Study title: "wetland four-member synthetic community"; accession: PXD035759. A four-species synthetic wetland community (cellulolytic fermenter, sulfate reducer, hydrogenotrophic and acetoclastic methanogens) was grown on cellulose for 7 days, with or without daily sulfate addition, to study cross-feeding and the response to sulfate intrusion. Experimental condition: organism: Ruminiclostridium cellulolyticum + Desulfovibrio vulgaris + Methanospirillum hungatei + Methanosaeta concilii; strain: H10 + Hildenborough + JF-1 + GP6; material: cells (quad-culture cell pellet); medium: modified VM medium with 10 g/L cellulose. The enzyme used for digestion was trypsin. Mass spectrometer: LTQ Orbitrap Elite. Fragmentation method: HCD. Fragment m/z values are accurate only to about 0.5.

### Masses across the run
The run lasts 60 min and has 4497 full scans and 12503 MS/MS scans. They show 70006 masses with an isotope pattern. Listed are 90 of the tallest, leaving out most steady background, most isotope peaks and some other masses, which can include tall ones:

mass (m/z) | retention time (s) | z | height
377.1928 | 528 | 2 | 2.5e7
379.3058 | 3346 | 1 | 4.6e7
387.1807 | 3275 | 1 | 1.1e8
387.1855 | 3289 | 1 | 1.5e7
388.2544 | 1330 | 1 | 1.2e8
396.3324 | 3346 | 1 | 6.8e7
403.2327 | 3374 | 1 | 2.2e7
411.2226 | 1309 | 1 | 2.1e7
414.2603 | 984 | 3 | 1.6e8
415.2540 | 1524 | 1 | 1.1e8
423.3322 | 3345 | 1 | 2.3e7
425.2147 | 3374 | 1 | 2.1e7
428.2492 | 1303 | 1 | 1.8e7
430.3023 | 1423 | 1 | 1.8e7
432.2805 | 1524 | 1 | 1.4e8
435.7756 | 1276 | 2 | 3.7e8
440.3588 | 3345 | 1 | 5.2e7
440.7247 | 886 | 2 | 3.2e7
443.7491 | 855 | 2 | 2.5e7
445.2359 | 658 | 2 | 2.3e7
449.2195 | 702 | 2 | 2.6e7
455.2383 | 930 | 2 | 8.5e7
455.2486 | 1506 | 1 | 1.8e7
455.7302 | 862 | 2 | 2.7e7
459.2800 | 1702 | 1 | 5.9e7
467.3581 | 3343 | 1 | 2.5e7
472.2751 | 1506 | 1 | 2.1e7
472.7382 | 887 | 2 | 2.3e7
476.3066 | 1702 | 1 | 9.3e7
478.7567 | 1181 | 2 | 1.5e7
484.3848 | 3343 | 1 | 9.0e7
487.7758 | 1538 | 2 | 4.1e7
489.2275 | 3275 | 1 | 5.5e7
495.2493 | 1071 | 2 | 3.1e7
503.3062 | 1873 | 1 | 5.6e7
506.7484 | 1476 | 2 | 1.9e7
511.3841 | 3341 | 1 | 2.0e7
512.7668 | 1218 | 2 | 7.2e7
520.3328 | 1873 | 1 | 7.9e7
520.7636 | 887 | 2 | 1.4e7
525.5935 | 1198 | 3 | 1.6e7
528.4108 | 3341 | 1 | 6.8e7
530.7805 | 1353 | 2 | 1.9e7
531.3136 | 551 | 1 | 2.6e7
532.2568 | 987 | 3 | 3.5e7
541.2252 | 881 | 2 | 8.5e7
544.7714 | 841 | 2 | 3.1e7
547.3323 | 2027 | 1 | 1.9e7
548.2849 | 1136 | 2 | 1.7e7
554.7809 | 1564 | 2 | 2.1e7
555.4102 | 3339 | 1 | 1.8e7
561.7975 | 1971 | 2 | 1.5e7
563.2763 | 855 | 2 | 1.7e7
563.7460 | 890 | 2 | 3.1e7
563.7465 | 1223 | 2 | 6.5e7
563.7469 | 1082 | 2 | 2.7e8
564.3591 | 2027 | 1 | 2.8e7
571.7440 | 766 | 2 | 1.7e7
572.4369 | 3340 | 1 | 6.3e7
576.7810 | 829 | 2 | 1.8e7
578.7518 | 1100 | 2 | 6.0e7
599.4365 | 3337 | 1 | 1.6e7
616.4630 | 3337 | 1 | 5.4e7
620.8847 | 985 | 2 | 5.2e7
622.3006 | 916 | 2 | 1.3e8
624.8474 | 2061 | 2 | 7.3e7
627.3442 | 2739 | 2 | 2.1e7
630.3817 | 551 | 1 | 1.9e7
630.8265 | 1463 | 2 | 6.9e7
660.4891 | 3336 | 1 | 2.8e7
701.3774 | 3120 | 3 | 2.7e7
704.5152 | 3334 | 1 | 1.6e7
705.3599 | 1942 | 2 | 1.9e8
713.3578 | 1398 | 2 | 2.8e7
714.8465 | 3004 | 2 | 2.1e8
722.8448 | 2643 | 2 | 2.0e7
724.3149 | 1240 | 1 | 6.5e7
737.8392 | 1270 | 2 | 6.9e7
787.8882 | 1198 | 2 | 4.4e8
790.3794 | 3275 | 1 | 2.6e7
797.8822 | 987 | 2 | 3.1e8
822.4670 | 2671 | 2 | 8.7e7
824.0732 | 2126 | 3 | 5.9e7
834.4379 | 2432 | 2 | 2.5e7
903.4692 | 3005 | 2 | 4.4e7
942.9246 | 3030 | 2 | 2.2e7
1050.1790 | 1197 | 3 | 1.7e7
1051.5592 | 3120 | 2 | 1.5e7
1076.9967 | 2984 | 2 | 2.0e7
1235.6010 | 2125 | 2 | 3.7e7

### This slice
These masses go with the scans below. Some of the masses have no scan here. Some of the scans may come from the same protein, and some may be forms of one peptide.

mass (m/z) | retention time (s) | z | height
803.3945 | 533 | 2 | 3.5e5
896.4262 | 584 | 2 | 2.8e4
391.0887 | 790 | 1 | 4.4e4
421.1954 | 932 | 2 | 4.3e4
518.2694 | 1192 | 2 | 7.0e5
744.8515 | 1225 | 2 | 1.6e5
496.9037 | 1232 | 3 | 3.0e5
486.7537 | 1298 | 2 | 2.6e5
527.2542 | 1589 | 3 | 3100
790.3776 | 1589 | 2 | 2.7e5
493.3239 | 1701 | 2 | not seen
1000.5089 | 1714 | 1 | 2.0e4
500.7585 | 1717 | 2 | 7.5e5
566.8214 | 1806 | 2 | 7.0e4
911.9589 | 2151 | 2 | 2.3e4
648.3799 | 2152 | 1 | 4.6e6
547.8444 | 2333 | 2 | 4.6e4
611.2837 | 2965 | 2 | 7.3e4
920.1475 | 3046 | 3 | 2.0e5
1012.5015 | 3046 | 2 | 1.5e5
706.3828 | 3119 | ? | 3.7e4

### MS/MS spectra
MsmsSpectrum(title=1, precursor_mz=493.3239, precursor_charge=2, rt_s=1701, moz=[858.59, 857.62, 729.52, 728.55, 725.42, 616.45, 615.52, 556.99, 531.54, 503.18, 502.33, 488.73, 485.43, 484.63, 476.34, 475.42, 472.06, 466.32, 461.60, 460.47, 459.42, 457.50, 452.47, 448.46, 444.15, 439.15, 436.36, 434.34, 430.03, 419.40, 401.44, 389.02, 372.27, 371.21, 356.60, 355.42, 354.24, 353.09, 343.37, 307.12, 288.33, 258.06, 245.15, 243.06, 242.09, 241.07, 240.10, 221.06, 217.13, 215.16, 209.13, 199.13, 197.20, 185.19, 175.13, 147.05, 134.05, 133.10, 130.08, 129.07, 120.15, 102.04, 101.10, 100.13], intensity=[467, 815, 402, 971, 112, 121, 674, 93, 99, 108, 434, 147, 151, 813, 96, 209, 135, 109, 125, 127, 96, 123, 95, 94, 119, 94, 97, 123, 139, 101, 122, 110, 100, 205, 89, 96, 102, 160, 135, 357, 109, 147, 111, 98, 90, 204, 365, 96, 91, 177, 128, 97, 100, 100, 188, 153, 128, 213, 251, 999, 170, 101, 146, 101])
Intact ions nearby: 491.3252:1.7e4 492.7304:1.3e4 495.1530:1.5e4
First choice: KEIITILR
P(correct): 99%
From: Small ribosomal subunit protein uS10 (rpsJ, B8I7X8)
Annotated peaks:
175.13 y1+ +R
288.33 y2+ +L
401.44 y3+ +I
502.33 y4+ +T
615.52 y5+ +I
728.55 y6+ +I
857.62 y7+ +E
258.06 b2+ +KE
371.21 b3+ +I
240.10 b2-H2O+
466.32 b4-H2O+
101.10 a1+
484.63 p-H2O++
503.18 y4+ isotope
616.45 y5+ isotope
729.52 y6+ isotope
858.59 y7+ isotope

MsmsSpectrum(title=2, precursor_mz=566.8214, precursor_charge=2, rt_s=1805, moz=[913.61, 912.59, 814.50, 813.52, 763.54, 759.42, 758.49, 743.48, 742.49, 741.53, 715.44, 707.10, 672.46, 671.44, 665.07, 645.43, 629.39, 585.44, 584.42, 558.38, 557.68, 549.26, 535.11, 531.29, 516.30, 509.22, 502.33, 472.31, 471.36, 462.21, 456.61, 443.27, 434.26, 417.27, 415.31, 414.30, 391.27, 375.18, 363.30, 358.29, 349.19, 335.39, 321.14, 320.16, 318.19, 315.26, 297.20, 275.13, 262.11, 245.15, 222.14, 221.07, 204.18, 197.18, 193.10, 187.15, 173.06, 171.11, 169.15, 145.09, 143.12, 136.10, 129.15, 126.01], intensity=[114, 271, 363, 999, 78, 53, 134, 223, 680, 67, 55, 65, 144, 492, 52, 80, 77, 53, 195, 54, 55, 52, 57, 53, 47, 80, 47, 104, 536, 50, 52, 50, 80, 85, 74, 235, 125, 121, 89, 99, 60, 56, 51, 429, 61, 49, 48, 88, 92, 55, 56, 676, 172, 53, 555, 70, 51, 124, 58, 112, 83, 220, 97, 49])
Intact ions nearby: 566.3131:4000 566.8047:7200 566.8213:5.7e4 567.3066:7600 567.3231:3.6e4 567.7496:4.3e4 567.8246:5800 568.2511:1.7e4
First choice: GYVAASIGPLGK
P(correct): 99%
From: Homocysteine S-methyltransferase (Ccel_1861, B8I366)
Annotated peaks:
204.18 y2+ +GK
414.30 y4+ +PL
471.36 y5+ +G
584.42 y6+ +I
671.44 y7+ +S
742.49 y8+ +A
813.52 y9+ +A
912.59 y10+ +V
221.07 b2+ +GY
320.16 b3+ +V
391.27 b4+ +A
462.21 b5+ +A
549.26 b6+ +S
129.15 y1-H2O+
187.15 y2-NH3+
531.29 b6-H2O+
193.10 a2+
434.26 a5+
136.10 imm(Y)
415.31 y4+ isotope
472.31 y5+ isotope
585.44 y6+ isotope
672.46 y7+ isotope
743.48 y8+ isotope
814.50 y9+ isotope
913.61 y10+ isotope

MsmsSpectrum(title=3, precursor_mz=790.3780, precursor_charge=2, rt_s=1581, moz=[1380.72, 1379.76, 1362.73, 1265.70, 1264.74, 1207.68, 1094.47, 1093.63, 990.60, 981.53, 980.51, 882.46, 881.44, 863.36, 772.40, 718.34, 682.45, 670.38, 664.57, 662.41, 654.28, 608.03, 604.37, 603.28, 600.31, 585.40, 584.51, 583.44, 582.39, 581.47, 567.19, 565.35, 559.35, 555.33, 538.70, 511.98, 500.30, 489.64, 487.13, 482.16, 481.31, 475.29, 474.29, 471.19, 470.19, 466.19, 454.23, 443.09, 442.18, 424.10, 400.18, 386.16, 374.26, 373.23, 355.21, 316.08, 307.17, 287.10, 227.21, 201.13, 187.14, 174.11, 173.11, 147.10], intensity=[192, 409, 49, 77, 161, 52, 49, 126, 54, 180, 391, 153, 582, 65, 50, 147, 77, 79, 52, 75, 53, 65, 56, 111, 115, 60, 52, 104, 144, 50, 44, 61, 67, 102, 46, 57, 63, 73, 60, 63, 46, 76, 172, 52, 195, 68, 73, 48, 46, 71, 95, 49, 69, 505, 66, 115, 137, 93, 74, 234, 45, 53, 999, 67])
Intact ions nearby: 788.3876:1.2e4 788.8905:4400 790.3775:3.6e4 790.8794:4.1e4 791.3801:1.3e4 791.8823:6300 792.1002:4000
First choice: TVDGNLVYDETPEK
P(correct): 99%
From: Homocysteine S-methyltransferase (Ccel_1861, B8I366)
Annotated peaks:
147.10 y1+ +K
474.29 y4+ +TPE
603.28 y5+ +E
718.34 y6+ +D
881.44 y7+ +Y
980.51 y8+ +V
1093.63 y9+ +L
1264.74 y11+ +GN
1379.76 y12+ +D
201.13 b2+ +TV
316.08 b3+ +D
487.13 b5+ +GN
600.31 b6+ +L
585.40 y5-H2O+
863.36 y7-H2O+
1362.73 y12-NH3+
470.19 b5-NH3+
582.39 b6-H2O+
682.45 b7-NH3+
173.11 a2+
373.23 y3+ or b4+
471.19 b5-NH3+ isotope
882.46 y7+ isotope
981.53 y8+ isotope
1094.47 y9+ isotope
1265.70 y11+ isotope
1380.72 y12+ isotope

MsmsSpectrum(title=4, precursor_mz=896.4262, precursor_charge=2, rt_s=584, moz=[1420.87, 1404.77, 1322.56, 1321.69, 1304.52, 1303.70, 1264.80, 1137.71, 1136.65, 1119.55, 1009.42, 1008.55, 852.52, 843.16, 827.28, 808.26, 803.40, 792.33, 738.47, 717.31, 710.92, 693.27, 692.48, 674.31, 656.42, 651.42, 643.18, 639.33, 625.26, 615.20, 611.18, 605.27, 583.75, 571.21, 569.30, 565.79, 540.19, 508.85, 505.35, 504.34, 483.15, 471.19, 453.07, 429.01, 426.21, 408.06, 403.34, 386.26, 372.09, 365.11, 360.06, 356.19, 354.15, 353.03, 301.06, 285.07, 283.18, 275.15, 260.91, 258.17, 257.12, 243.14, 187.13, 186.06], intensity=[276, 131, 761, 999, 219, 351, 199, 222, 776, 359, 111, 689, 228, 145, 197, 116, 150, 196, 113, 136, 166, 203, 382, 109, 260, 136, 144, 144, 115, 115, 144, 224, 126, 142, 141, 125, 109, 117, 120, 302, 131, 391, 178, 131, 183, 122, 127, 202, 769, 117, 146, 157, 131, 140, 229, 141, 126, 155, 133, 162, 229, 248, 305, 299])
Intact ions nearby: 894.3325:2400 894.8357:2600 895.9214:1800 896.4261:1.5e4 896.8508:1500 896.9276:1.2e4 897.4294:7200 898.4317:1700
First choice: ADGQVGQQSTQSTTQQK
P(correct): 99%
From: Uncharacterized protein (Ccel_0135, B8I4G9)
Annotated peaks:
275.15 y2+ +QK
403.34 y3+ +Q
504.34 y4+ +T
605.27 y5+ +T
692.48 y6+ +S
1008.55 y9+ +STQ
1136.65 y10+ +Q
1264.80 y11+ +Q
1321.69 y12+ +G
1420.87 y13+ +V
710.92 y13++
187.13 b2+ +AD
372.09 b4+ +GQ
471.19 b5+ +V
656.42 b7+ +GQ
257.12 y2-H2O+
386.26 y3-NH3+
674.31 y6-H2O+
1119.55 y10-NH3+
639.33 b7-NH3+
803.40 y7-NH3+ or y15++
505.35 y4+ isotope
1009.42 y9+ isotope
1137.71 y10+ isotope
1322.56 y12+ isotope

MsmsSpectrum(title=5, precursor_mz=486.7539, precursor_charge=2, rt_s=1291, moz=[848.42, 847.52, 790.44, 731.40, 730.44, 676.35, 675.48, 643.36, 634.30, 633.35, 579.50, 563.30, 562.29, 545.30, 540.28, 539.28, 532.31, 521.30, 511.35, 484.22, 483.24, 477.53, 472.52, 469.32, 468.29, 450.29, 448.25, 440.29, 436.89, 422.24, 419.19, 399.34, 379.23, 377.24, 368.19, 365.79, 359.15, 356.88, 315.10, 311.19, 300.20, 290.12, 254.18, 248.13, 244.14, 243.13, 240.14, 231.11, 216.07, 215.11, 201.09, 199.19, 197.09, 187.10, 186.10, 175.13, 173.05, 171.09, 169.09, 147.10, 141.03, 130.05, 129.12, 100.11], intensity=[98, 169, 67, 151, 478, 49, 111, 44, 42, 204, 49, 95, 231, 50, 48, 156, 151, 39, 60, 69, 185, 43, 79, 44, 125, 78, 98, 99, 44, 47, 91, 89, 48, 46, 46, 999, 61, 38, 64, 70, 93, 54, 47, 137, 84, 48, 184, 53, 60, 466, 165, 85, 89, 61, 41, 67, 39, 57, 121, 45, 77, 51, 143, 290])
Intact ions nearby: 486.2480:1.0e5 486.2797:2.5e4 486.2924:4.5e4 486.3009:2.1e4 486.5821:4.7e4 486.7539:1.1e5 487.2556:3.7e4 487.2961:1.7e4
First choice: EIPTLEDR
P(correct): 98%
From: Chromosomal replication initiator protein DnaA (dnaA, B8I3R2)
Annotated peaks:
175.13 y1+ +R
290.12 y2+ +D
419.19 y3+ +E
532.31 y4+ +L
633.35 y5+ +T
730.44 y6+ +P
365.79 y6++
243.13 b2+ +EI
215.11 a2+
634.30 y5+ isotope
731.40 y6+ isotope

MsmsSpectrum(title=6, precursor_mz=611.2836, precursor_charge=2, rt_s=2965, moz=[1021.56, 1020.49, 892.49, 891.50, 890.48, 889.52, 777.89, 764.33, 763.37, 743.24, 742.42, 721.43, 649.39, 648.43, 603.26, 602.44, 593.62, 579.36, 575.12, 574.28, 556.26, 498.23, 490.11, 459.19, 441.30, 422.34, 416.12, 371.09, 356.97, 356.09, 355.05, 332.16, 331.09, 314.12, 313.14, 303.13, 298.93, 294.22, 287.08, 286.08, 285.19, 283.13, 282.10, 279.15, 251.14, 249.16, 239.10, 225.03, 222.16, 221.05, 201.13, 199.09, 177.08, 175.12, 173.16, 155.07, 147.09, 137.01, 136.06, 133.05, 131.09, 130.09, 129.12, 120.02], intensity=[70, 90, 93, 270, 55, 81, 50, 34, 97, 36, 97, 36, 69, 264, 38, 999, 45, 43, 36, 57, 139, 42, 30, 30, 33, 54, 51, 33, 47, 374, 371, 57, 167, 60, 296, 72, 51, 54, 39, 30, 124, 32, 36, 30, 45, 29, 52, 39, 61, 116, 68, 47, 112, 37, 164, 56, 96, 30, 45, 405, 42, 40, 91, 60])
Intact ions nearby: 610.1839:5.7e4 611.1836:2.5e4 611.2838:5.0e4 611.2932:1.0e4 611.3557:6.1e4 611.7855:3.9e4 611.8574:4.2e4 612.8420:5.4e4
First choice: no peptide assigned

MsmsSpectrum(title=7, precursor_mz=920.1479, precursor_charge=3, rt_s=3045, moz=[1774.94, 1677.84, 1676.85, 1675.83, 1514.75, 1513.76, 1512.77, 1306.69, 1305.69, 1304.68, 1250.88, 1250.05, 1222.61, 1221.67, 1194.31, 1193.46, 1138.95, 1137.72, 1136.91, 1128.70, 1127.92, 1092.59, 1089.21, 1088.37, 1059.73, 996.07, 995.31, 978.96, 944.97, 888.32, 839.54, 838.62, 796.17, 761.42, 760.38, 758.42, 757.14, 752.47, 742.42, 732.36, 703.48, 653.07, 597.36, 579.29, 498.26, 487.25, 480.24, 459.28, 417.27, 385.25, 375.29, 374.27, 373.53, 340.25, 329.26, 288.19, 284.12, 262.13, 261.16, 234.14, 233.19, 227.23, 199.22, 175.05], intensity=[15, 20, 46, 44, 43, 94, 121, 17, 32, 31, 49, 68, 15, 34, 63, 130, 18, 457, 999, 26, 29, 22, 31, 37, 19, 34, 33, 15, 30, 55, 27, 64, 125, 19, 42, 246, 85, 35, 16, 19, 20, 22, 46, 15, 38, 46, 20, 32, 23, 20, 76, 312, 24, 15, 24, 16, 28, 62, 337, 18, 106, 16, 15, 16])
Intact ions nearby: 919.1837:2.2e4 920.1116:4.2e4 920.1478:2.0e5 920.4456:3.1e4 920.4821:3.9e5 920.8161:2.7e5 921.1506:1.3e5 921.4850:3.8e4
First choice: LFILPGETIVYPGHGESTTITDEIR
P(correct): 99%
From: Beta-lactamase domain protein (Ccel_1949, B8I3F4)
Annotated peaks:
288.19 y2+ +IR
417.27 y3+ +E
1221.67 y11+
1512.77 y14+ +PGH
757.14 y14++
1675.83 y15+ +Y
838.62 y15++
1774.94 y16+ +V
944.97 y17++ +I
995.31 y18++ +T
1136.91 y21++ +PGE
758.42 y21+++
1193.46 y22++ +L
796.17 y22+++
261.16 b2+ +LF
374.27 b3+ +I
487.25 b4+ +L
752.47 b7-H2O+
760.38 b14-H2O++
233.19 a2+
375.29 b3+ isotope
1222.61 y11+ isotope
1513.76 y14+ isotope
1676.85 y15+ isotope

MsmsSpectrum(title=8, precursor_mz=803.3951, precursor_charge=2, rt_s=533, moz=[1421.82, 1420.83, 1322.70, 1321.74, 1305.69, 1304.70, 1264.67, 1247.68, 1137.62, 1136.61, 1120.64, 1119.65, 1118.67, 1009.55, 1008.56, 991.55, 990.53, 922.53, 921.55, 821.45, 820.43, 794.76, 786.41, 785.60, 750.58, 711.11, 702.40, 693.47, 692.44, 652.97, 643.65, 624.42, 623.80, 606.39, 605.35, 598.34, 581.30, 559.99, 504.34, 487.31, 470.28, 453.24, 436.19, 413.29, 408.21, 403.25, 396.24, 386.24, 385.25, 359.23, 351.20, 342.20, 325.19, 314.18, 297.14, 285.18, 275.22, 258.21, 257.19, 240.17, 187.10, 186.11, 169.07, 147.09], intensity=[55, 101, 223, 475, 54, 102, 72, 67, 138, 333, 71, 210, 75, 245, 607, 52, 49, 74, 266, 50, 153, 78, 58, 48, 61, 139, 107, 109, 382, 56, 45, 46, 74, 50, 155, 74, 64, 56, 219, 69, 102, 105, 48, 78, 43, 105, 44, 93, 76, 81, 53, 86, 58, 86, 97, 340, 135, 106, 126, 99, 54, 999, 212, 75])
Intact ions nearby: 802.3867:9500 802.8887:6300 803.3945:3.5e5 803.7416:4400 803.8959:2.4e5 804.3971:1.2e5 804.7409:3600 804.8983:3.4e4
Relative to scan 4, this peptide measures about 186.06 Da lighter. Recurring here: scan 4's y5+, y6+, y9+, y10+, y11+, y12+, y13+ and y13++. Shifted by that mass: that scan's b4+ to 186.11 (b2+ here), b5+ to 285.18 (b3+ here), b7+ to 470.28 (b5+ here).
First choice: GQVGQQSTQSTTQQK
P(correct): 99%
From: Uncharacterized protein (Ccel_0135, B8I4G9)
Annotated peaks:
147.09 y1+ +K
275.22 y2+ +Q
403.25 y3+ +Q
504.34 y4+ +T
605.35 y5+ +T
692.44 y6+ +S
820.43 y7+ +Q
921.55 y8+ +T
1008.56 y9+ +S
1136.61 y10+ +Q
1264.67 y11+ +Q
1321.74 y12+ +G
1420.83 y13+ +V
711.11 y13++
186.11 b2+ +GQ
285.18 b3+ +V
342.20 b4+ +G
470.28 b5+ +Q
598.34 b6+ +Q
786.41 b8+ +ST
385.25 y3-H2O+
386.24 y3-NH3+
487.31 y4-NH3+
990.53 y9-H2O+
991.55 y9-NH3+
1118.67 y10-H2O+
1119.65 y10-NH3+
1247.68 y11-NH3+
623.80 y11-H2O++
1304.70 y12-NH3+
169.07 b2-NH3+
325.19 b4-NH3+
453.24 b5-NH3+
581.30 b6-NH3+
314.18 a4+
257.19 a3+ or y2-H2O+
606.39 y5+ isotope
693.47 y6+ isotope
821.45 y7+ isotope
922.53 y8+ isotope
1009.55 y9+ isotope
1120.64 y10-NH3+ isotope
1137.62 y10+ isotope
1305.69 y12-NH3+ isotope
1322.70 y12+ isotope
1421.82 y13+ isotope

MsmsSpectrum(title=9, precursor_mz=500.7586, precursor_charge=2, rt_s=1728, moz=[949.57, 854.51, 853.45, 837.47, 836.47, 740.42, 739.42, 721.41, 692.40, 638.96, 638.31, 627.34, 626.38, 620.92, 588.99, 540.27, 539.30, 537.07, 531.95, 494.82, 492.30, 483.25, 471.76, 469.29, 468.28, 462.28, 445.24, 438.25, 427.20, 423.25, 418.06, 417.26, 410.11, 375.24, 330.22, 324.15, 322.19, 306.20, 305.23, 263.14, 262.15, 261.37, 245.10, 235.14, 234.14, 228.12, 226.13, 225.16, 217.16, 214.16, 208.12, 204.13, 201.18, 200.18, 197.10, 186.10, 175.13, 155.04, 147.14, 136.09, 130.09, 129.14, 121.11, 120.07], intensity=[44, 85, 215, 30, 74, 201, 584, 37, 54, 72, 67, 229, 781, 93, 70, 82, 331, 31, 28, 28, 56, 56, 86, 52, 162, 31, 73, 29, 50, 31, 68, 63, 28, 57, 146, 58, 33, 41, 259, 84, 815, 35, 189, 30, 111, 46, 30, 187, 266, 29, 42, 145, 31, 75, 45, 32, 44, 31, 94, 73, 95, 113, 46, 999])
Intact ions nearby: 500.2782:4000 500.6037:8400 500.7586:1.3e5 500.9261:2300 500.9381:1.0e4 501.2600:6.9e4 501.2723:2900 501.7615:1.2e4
First choice: FNISAYTGK
P(correct): 99%
From: Beta-lactamase domain protein (Ccel_1949, B8I3F4)
Annotated peaks:
147.14 y1+ +K
204.13 y2+ +G
305.23 y3+ +T
468.28 y4+ +Y
539.30 y5+ +A
626.38 y6+ +S
739.42 y7+ +I
853.45 y8+ +N
427.20 y8++
262.15 b2+ +FN
375.24 b3+ +I
462.28 b4+ +S
129.14 y1-H2O+
186.10 y2-H2O+
721.41 y7-H2O+
245.10 b2-NH3+
445.24 b4-NH3+
234.14 a2+
136.09 imm(Y)
469.29 y4+ isotope
540.27 y5+ isotope
627.34 y6+ isotope
740.42 y7+ isotope

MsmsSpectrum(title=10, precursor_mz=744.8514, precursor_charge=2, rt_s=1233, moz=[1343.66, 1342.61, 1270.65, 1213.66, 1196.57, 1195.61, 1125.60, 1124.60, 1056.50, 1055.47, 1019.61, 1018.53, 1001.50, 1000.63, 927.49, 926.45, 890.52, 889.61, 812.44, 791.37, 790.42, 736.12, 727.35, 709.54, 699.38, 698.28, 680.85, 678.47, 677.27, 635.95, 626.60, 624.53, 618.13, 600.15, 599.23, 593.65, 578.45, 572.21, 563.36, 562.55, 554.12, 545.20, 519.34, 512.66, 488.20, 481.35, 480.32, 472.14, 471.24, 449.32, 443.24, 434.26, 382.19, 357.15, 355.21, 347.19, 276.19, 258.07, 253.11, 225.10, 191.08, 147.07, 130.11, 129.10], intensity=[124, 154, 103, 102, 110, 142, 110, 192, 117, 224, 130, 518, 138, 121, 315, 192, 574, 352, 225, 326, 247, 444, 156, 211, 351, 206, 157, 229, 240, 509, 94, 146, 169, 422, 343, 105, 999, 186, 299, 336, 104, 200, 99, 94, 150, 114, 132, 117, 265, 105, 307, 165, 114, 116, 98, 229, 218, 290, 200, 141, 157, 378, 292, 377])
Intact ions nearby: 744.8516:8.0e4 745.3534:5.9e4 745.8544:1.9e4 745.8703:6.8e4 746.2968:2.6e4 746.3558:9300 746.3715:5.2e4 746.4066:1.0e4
First choice: AFDHQ[+0.9840]VLDQSAEK
P(correct): 60%
Other possibilities: AFDHQVLDQ[+0.9840]SAEK, probability 35%
The peaks do not settle the modification site.
From: Small ribosomal subunit protein uS10 (rpsJ, B8I7X8)
Annotated peaks under the best match:
147.07 y1+ +K
276.19 y2+ +E
347.19 y3+ +A
434.26 y4+ +S
677.27 y6+ +DQ
790.42 y7+ +L
889.61 y8+ +V
1018.53 y9+ +Q[+0.9840]
578.45 y10++ +H
1270.65 y11+ +D
635.95 y11++
709.54 y12++ +F
471.24 b4+
600.15 b5+ +Q[+0.9840]
699.38 b6+ +V
812.44 b7+ +L
927.49 b8+ +D
1055.47 b9+ +Q
1213.66 b11+ +SA
1342.61 b12+ +E
129.10 y1-H2O+
545.20 y5-NH3+
1001.50 y9-NH3+
1124.60 b10-H2O+
1195.61 b11-H2O+
191.08 a2+
443.24 a4+
736.12 p-H2O++
1019.61 y9+ isotope
1056.50 b9+ isotope
1125.60 b10-H2O+ isotope
1343.66 b12+ isotope

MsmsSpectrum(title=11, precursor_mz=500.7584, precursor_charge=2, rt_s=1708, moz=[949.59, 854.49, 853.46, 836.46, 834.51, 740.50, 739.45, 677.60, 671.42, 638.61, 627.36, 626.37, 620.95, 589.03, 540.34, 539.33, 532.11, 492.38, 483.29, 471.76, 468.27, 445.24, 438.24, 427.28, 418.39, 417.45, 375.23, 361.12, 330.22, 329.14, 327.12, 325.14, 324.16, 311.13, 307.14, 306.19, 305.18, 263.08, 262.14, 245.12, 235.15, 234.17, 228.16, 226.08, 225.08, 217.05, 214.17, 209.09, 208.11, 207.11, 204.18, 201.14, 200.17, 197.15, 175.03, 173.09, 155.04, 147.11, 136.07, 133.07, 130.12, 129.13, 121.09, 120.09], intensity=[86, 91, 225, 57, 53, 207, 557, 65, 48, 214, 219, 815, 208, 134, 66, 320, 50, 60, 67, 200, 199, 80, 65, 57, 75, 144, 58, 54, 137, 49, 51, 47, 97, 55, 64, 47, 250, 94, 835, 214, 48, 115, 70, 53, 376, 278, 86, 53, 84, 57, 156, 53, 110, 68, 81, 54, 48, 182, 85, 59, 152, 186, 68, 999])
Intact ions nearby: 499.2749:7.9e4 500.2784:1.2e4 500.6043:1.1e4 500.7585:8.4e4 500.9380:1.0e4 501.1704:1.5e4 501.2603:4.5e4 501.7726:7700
Same precursor as scan 9 and at about the same time. Shared peaks include scan 9's y2+, y3+, y4+, y5+, y6+, y7+, y8+ and y8++.
First choice: FNISAYTGK
P(correct): 99%
From: Beta-lactamase domain protein (Ccel_1949, B8I3F4)
Annotated peaks:
147.11 y1+ +K
204.18 y2+ +G
305.18 y3+ +T
468.27 y4+ +Y
539.33 y5+ +A
626.37 y6+ +S
739.45 y7+ +I
853.46 y8+ +N
427.28 y8++
262.14 b2+ +FN
375.23 b3+ +I
129.13 y1-H2O+
245.12 b2-NH3+
445.24 b4-NH3+
234.17 a2+
136.07 imm(Y)
540.34 y5+ isotope
627.36 y6+ isotope
740.50 y7+ isotope

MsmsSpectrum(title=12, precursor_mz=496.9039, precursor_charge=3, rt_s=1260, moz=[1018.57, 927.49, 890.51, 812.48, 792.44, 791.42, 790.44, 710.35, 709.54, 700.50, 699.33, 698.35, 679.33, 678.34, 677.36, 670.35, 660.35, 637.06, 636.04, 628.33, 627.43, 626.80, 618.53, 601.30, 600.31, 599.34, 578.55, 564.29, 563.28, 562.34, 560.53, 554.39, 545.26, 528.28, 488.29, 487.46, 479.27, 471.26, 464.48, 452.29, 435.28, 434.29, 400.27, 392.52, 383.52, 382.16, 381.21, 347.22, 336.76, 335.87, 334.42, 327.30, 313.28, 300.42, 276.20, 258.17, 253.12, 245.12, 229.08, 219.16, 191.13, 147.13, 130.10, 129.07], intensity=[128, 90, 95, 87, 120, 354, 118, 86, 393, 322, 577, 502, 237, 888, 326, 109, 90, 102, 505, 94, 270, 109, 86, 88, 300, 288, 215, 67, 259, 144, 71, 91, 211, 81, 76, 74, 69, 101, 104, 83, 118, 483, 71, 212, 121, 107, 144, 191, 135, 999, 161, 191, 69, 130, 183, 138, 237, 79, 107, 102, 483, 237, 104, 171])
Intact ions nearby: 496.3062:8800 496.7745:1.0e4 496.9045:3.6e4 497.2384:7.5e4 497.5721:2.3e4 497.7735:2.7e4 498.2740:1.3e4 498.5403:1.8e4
First choice: AFDHQVLDQ[+0.9840]SAEK
P(correct): 55%
Other possibilities: AFDHQ[+0.9840]VLDQSAEK, probability 35%
The peaks do not settle the modification site.
From: Small ribosomal subunit protein uS10 (rpsJ, B8I7X8)
Annotated peaks under the best match:
147.13 y1+ +K
276.20 y2+ +E
347.22 y3+ +A
434.29 y4+ +S
563.28 y5+ +Q[+0.9840]
678.34 y6+ +D
791.42 y7+ +L
890.51 y8+ +V
1018.57 y9+ +Q
578.55 y10++ +H
636.04 y11++ +D
709.54 y12++ +F
219.16 b2+ +AF
471.26 b4+ +DH
599.34 b5+ +Q
300.42 b5++
698.35 b6+ +V
528.28 b9++ +LDQ[+0.9840]
258.17 y2-H2O+
545.26 y5-H2O+
660.35 y6-H2O+
191.13 a2+
435.28 y4+ isotope
564.29 y5+ isotope
679.33 y6+ isotope
792.44 y7+ isotope

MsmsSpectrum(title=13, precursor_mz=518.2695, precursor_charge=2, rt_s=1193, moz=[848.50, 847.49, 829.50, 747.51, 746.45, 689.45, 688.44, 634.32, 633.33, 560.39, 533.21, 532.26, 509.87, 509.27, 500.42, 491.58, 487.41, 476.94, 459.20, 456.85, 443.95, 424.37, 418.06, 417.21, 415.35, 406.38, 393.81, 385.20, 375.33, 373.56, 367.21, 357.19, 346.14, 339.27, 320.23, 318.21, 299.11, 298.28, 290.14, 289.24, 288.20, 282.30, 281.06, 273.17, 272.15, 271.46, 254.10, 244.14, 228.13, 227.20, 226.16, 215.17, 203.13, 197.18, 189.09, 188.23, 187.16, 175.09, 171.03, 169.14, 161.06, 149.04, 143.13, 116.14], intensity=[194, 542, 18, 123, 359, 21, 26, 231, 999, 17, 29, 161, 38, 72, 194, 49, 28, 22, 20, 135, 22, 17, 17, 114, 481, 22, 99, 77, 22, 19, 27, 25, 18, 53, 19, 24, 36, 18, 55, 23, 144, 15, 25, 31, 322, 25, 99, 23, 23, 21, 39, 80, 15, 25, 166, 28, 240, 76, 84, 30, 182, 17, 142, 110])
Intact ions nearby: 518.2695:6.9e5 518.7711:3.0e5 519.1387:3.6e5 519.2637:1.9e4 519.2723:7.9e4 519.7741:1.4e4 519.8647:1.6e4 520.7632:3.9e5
First choice: STTITDEIR
P(correct): 99%
From: Beta-lactamase domain protein (Ccel_1949, B8I3F4)
Annotated peaks:
175.09 y1+ +R
288.20 y2+ +I
417.21 y3+ +E
532.26 y4+ +D
633.33 y5+ +T
746.45 y6+ +I
847.49 y7+ +T
189.09 b2+ +ST
290.14 b3+ +T
415.35 y7-H2O++
171.03 b2-H2O+
272.15 b3-H2O+
385.20 b4-H2O+
161.06 a2+
509.27 p-H2O++
418.06 y3+ isotope
533.21 y4+ isotope
634.32 y5+ isotope
747.51 y6+ isotope
848.50 y7+ isotope

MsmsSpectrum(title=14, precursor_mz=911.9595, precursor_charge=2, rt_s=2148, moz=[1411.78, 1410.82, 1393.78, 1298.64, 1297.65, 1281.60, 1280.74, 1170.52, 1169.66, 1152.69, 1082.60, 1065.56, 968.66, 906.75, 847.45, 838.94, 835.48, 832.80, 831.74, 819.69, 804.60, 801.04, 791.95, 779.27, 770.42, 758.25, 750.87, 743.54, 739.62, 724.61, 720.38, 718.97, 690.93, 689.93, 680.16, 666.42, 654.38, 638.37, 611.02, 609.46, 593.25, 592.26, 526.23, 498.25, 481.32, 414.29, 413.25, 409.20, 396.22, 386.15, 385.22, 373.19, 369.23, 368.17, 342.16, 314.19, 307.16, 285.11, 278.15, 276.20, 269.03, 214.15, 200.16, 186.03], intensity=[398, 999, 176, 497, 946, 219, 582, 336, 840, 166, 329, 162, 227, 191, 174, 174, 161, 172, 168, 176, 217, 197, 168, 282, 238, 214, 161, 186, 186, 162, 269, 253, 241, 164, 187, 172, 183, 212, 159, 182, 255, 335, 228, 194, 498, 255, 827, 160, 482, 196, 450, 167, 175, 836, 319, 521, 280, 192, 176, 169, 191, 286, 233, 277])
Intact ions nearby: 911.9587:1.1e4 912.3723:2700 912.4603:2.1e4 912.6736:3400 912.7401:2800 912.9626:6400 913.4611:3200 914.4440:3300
First choice: AGANVIQSNTFQSNLMK
P(correct): 99%
From: Homocysteine S-methyltransferase (Ccel_1861, B8I366)
Annotated peaks:
278.15 y2+ +MK
592.26 y5+ +SNL
720.38 y6+ +Q
968.66 y8+ +TF
1082.60 y9+ +N
1169.66 y10+ +S
1297.65 y11+ +Q
1410.82 y12+ +I
200.16 b3+ +AGA
314.19 b4+ +N
413.25 b5+ +V
526.23 b6+ +I
654.38 b7+ +Q
373.19 y3-H2O+
1065.56 y9-NH3+
396.22 b5-NH3+
385.22 a5+
498.25 a6+
414.29 b5+ isotope
1170.52 y10+ isotope
1298.64 y11+ isotope
1411.78 y12+ isotope

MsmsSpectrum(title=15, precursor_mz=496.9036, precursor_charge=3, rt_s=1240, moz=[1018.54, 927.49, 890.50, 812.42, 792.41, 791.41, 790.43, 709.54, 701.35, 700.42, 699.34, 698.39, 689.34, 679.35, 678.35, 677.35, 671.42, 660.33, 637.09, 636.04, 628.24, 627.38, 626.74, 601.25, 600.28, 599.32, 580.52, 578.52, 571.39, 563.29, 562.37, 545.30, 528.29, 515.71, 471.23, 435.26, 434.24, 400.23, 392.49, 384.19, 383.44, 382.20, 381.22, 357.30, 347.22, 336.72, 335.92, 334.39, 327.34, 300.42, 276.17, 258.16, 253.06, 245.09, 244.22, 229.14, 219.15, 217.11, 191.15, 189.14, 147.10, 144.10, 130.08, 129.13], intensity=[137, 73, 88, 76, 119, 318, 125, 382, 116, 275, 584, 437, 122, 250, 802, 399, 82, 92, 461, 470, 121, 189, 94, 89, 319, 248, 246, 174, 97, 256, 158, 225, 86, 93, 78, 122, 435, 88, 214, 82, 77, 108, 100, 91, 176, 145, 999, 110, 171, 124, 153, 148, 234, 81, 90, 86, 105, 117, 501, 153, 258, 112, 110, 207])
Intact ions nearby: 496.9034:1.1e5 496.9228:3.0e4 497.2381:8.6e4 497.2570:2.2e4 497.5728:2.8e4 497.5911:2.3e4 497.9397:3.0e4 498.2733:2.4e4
First choice: AFDHQ[+0.9840]VLDQSAEK
P(correct): 75%
Other possibilities: AFDHQVLDQ[+0.9840]SAEK, probability 20%
The peaks do not settle the modification site.
From: Small ribosomal subunit protein uS10 (rpsJ, B8I7X8)
Annotated peaks under the best match:
147.10 y1+ +K
276.17 y2+ +E
347.22 y3+ +A
434.24 y4+ +S
562.37 y5+ +Q
677.35 y6+ +D
790.43 y7+ +L
1018.54 y9+ +Q[+0.9840]V
578.52 y10++ +H
636.04 y11++ +D
709.54 y12++ +F
219.15 b2+ +AF
471.23 b4+ +DH
600.28 b5+ +Q[+0.9840]
699.34 b6+ +V
812.42 b7+ +L
927.49 b8+ +D
528.29 b9++ +Q
129.13 y1-H2O+
258.16 y2-H2O+
545.30 y5-NH3+
660.33 y6-NH3+
191.15 a2+
435.26 y4+ isotope
601.25 b5+ isotope
700.42 b6+ isotope

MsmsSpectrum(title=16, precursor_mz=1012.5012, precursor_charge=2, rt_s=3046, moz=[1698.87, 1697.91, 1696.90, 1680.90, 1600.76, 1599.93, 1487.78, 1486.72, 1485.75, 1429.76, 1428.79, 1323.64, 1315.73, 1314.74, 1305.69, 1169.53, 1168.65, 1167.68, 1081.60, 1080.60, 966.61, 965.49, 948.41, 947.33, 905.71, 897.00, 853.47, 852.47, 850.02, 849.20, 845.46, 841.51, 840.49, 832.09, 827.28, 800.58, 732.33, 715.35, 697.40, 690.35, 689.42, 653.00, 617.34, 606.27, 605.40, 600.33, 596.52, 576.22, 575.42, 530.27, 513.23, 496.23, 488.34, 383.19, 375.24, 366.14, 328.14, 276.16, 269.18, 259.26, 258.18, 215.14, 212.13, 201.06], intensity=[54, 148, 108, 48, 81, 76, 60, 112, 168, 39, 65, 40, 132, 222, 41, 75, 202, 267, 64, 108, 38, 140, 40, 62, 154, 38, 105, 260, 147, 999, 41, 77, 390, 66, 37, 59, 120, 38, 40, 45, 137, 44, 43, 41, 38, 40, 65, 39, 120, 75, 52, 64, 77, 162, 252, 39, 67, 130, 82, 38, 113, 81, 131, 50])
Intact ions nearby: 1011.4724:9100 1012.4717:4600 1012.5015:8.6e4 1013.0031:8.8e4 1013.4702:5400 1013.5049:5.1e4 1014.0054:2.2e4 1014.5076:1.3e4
First choice: VDLPNGNFSDIYNSIVEK
P(correct): 99%
From: Beta-lactamase domain protein (Ccel_1949, B8I3F4)
Annotated peaks:
276.16 y2+ +EK
375.24 y3+ +V
488.34 y4+ +I
575.42 y5+ +S
689.42 y6+ +N
852.47 y7+ +Y
965.49 y8+ +I
1080.60 y9+ +D
1167.68 y10+ +S
1314.74 y11+ +F
1428.79 y12+ +N
1485.75 y13+ +G
1599.93 y14+ +N
800.58 y14++
1696.90 y15+ +P
849.20 y15++
905.71 y16++ +L
215.14 b2+ +VD
328.14 b3+ +L
596.52 b6+ +PNG
258.18 y2-H2O+
840.49 b8-NH3+
576.22 y5+ isotope
690.35 y6+ isotope
841.51 b8-NH3+ isotope
853.47 y7+ isotope
966.61 y8+ isotope
1081.60 y9+ isotope
1168.65 y10+ isotope
1315.73 y11+ isotope
1429.76 y12+ isotope
1486.72 y13+ isotope
1600.76 y14+ isotope

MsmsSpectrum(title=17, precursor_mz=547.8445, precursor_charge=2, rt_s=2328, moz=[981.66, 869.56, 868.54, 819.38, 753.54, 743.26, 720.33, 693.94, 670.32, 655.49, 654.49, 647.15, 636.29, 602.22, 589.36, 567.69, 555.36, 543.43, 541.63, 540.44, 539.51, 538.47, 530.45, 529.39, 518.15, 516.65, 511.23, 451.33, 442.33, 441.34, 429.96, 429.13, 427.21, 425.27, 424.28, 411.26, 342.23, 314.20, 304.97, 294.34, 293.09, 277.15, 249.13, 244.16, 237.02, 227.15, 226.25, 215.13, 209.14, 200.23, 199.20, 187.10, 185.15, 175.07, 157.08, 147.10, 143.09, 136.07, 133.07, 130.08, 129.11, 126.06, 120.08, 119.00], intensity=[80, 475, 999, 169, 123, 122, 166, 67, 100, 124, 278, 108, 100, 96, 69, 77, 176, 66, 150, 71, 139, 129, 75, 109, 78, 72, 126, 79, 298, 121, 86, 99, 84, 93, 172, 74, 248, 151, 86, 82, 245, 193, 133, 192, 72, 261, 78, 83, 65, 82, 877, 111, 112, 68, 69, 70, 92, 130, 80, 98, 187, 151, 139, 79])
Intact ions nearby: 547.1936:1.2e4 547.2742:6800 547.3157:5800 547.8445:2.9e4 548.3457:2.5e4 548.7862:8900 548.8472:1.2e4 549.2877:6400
First choice: LIDVVLPTPK
P(correct): 99%
From: Small ribosomal subunit protein uS10 (rpsJ, B8I7X8)
Annotated peaks:
147.10 y1+ +K
244.16 y2+ +P
442.33 y4+ +PT
555.36 y5+ +L
654.49 y6+ +V
753.54 y7+ +V
868.54 y8+ +D
981.66 y9+ +I
227.15 b2+ +LI
342.23 b3+ +D
441.34 b4+ +V
129.11 y1-H2O+
226.25 y2-H2O+
209.14 b2-H2O+
199.20 a2+
314.20 a3+
424.28 y4-H2O+ or b4-NH3+
655.49 y6+ isotope
869.56 y8+ isotope

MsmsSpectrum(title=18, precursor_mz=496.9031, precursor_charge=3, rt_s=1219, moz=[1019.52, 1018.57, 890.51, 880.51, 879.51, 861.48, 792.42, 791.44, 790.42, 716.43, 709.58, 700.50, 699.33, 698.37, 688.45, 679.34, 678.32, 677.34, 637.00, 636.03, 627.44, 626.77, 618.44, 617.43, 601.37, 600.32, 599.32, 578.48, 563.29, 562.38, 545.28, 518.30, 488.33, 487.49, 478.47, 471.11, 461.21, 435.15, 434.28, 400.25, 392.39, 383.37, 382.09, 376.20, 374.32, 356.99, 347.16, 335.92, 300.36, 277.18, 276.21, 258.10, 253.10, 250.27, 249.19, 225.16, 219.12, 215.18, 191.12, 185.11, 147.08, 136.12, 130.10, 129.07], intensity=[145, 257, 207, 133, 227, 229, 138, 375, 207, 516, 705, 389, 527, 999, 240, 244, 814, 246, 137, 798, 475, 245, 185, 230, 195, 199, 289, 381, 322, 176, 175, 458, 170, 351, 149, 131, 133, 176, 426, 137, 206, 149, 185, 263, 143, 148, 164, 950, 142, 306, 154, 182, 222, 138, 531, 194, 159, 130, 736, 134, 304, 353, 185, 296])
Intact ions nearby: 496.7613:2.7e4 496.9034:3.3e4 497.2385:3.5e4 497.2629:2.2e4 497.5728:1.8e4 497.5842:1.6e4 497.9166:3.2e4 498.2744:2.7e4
First choice: AFDHQVLDQ[+0.9840]SAEK
P(correct): 90%
Other possibilities: AFDHQ[+0.9840]VLDQSAEK, probability 5%
The peaks do not settle the modification site.
From: Small ribosomal subunit protein uS10 (rpsJ, B8I7X8)
Annotated peaks under the best match:
147.08 y1+ +K
276.21 y2+ +E
347.16 y3+ +A
434.28 y4+ +S
563.29 y5+ +Q[+0.9840]
678.32 y6+ +D
791.44 y7+ +L
890.51 y8+ +V
1018.57 y9+ +Q
578.48 y10++ +H
636.03 y11++ +D
709.58 y12++ +F
219.12 b2+ +AF
471.11 b4+ +DH
599.32 b5+ +Q
300.36 b5++
698.37 b6+ +V
545.28 y5-H2O+
191.12 a2+
679.34 y6+ isotope
699.33 b6+ isotope
792.42 y7+ isotope
1019.52 y9+ isotope

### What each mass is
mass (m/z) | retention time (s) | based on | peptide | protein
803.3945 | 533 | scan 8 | GQVGQQSTQSTTQQK | Uncharacterized protein (B8I4G9)
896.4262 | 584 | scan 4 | ADGQVGQQSTQSTTQQK | Uncharacterized protein (B8I4G9)
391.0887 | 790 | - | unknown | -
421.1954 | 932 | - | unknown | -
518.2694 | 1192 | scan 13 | STTITDEIR | Beta-lactamase domain protein (B8I3F4)
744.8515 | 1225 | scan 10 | AFDHQ[+0.9840]VLDQSAEK (site uncertain) | rpsJ
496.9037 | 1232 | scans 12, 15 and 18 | AFDHQVLDQ[+0.9840]SAEK (site uncertain) | rpsJ
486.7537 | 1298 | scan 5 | EIPTLEDR | dnaA
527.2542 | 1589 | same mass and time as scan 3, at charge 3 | TVDGNLVYDETPEK | Homocysteine S-methyltransferase (B8I366)
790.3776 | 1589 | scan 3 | TVDGNLVYDETPEK | Homocysteine S-methyltransferase (B8I366)
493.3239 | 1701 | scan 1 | KEIITILR | rpsJ
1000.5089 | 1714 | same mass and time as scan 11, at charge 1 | FNISAYTGK | Beta-lactamase domain protein (B8I3F4)
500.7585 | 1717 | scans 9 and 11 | FNISAYTGK | Beta-lactamase domain protein (B8I3F4)
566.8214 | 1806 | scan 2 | GYVAASIGPLGK | Homocysteine S-methyltransferase (B8I366)
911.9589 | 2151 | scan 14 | AGANVIQSNTFQSNLMK | Homocysteine S-methyltransferase (B8I366)
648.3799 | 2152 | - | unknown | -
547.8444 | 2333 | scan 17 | LIDVVLPTPK | rpsJ
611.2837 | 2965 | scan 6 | unknown | -
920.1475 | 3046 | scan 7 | LFILPGETIVYPGHGESTTITDEIR | Beta-lactamase domain protein (B8I3F4)
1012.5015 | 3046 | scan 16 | VDLPNGNFSDIYNSIVEK | Beta-lactamase domain protein (B8I3F4)
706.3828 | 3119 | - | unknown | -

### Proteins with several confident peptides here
- Scans 1, 10, 12, 15, 17 and 18: 3 peptides of Small ribosomal subunit protein uS10 (rpsJ, B8I7X8). These scans cover residues 13-25, 47-54 and 74-83 of its 103 residues.
- Scans 2, 3 and 14: 3 peptides of Homocysteine S-methyltransferase (Ccel_1861, B8I366). These scans cover residues 54-70, 99-110 and 237-250 of its 434 residues.
- Scans 4 and 8: 2 peptides of Uncharacterized protein (Ccel_0135, B8I4G9). These scans cover residues 15-31 of its 154 residues.
- Scans 7, 9, 11, 13 and 16: 4 peptides of Beta-lactamase domain protein (Ccel_1949, B8I3F4). These scans cover residues 89-97 and 156-198 of its 208 residues.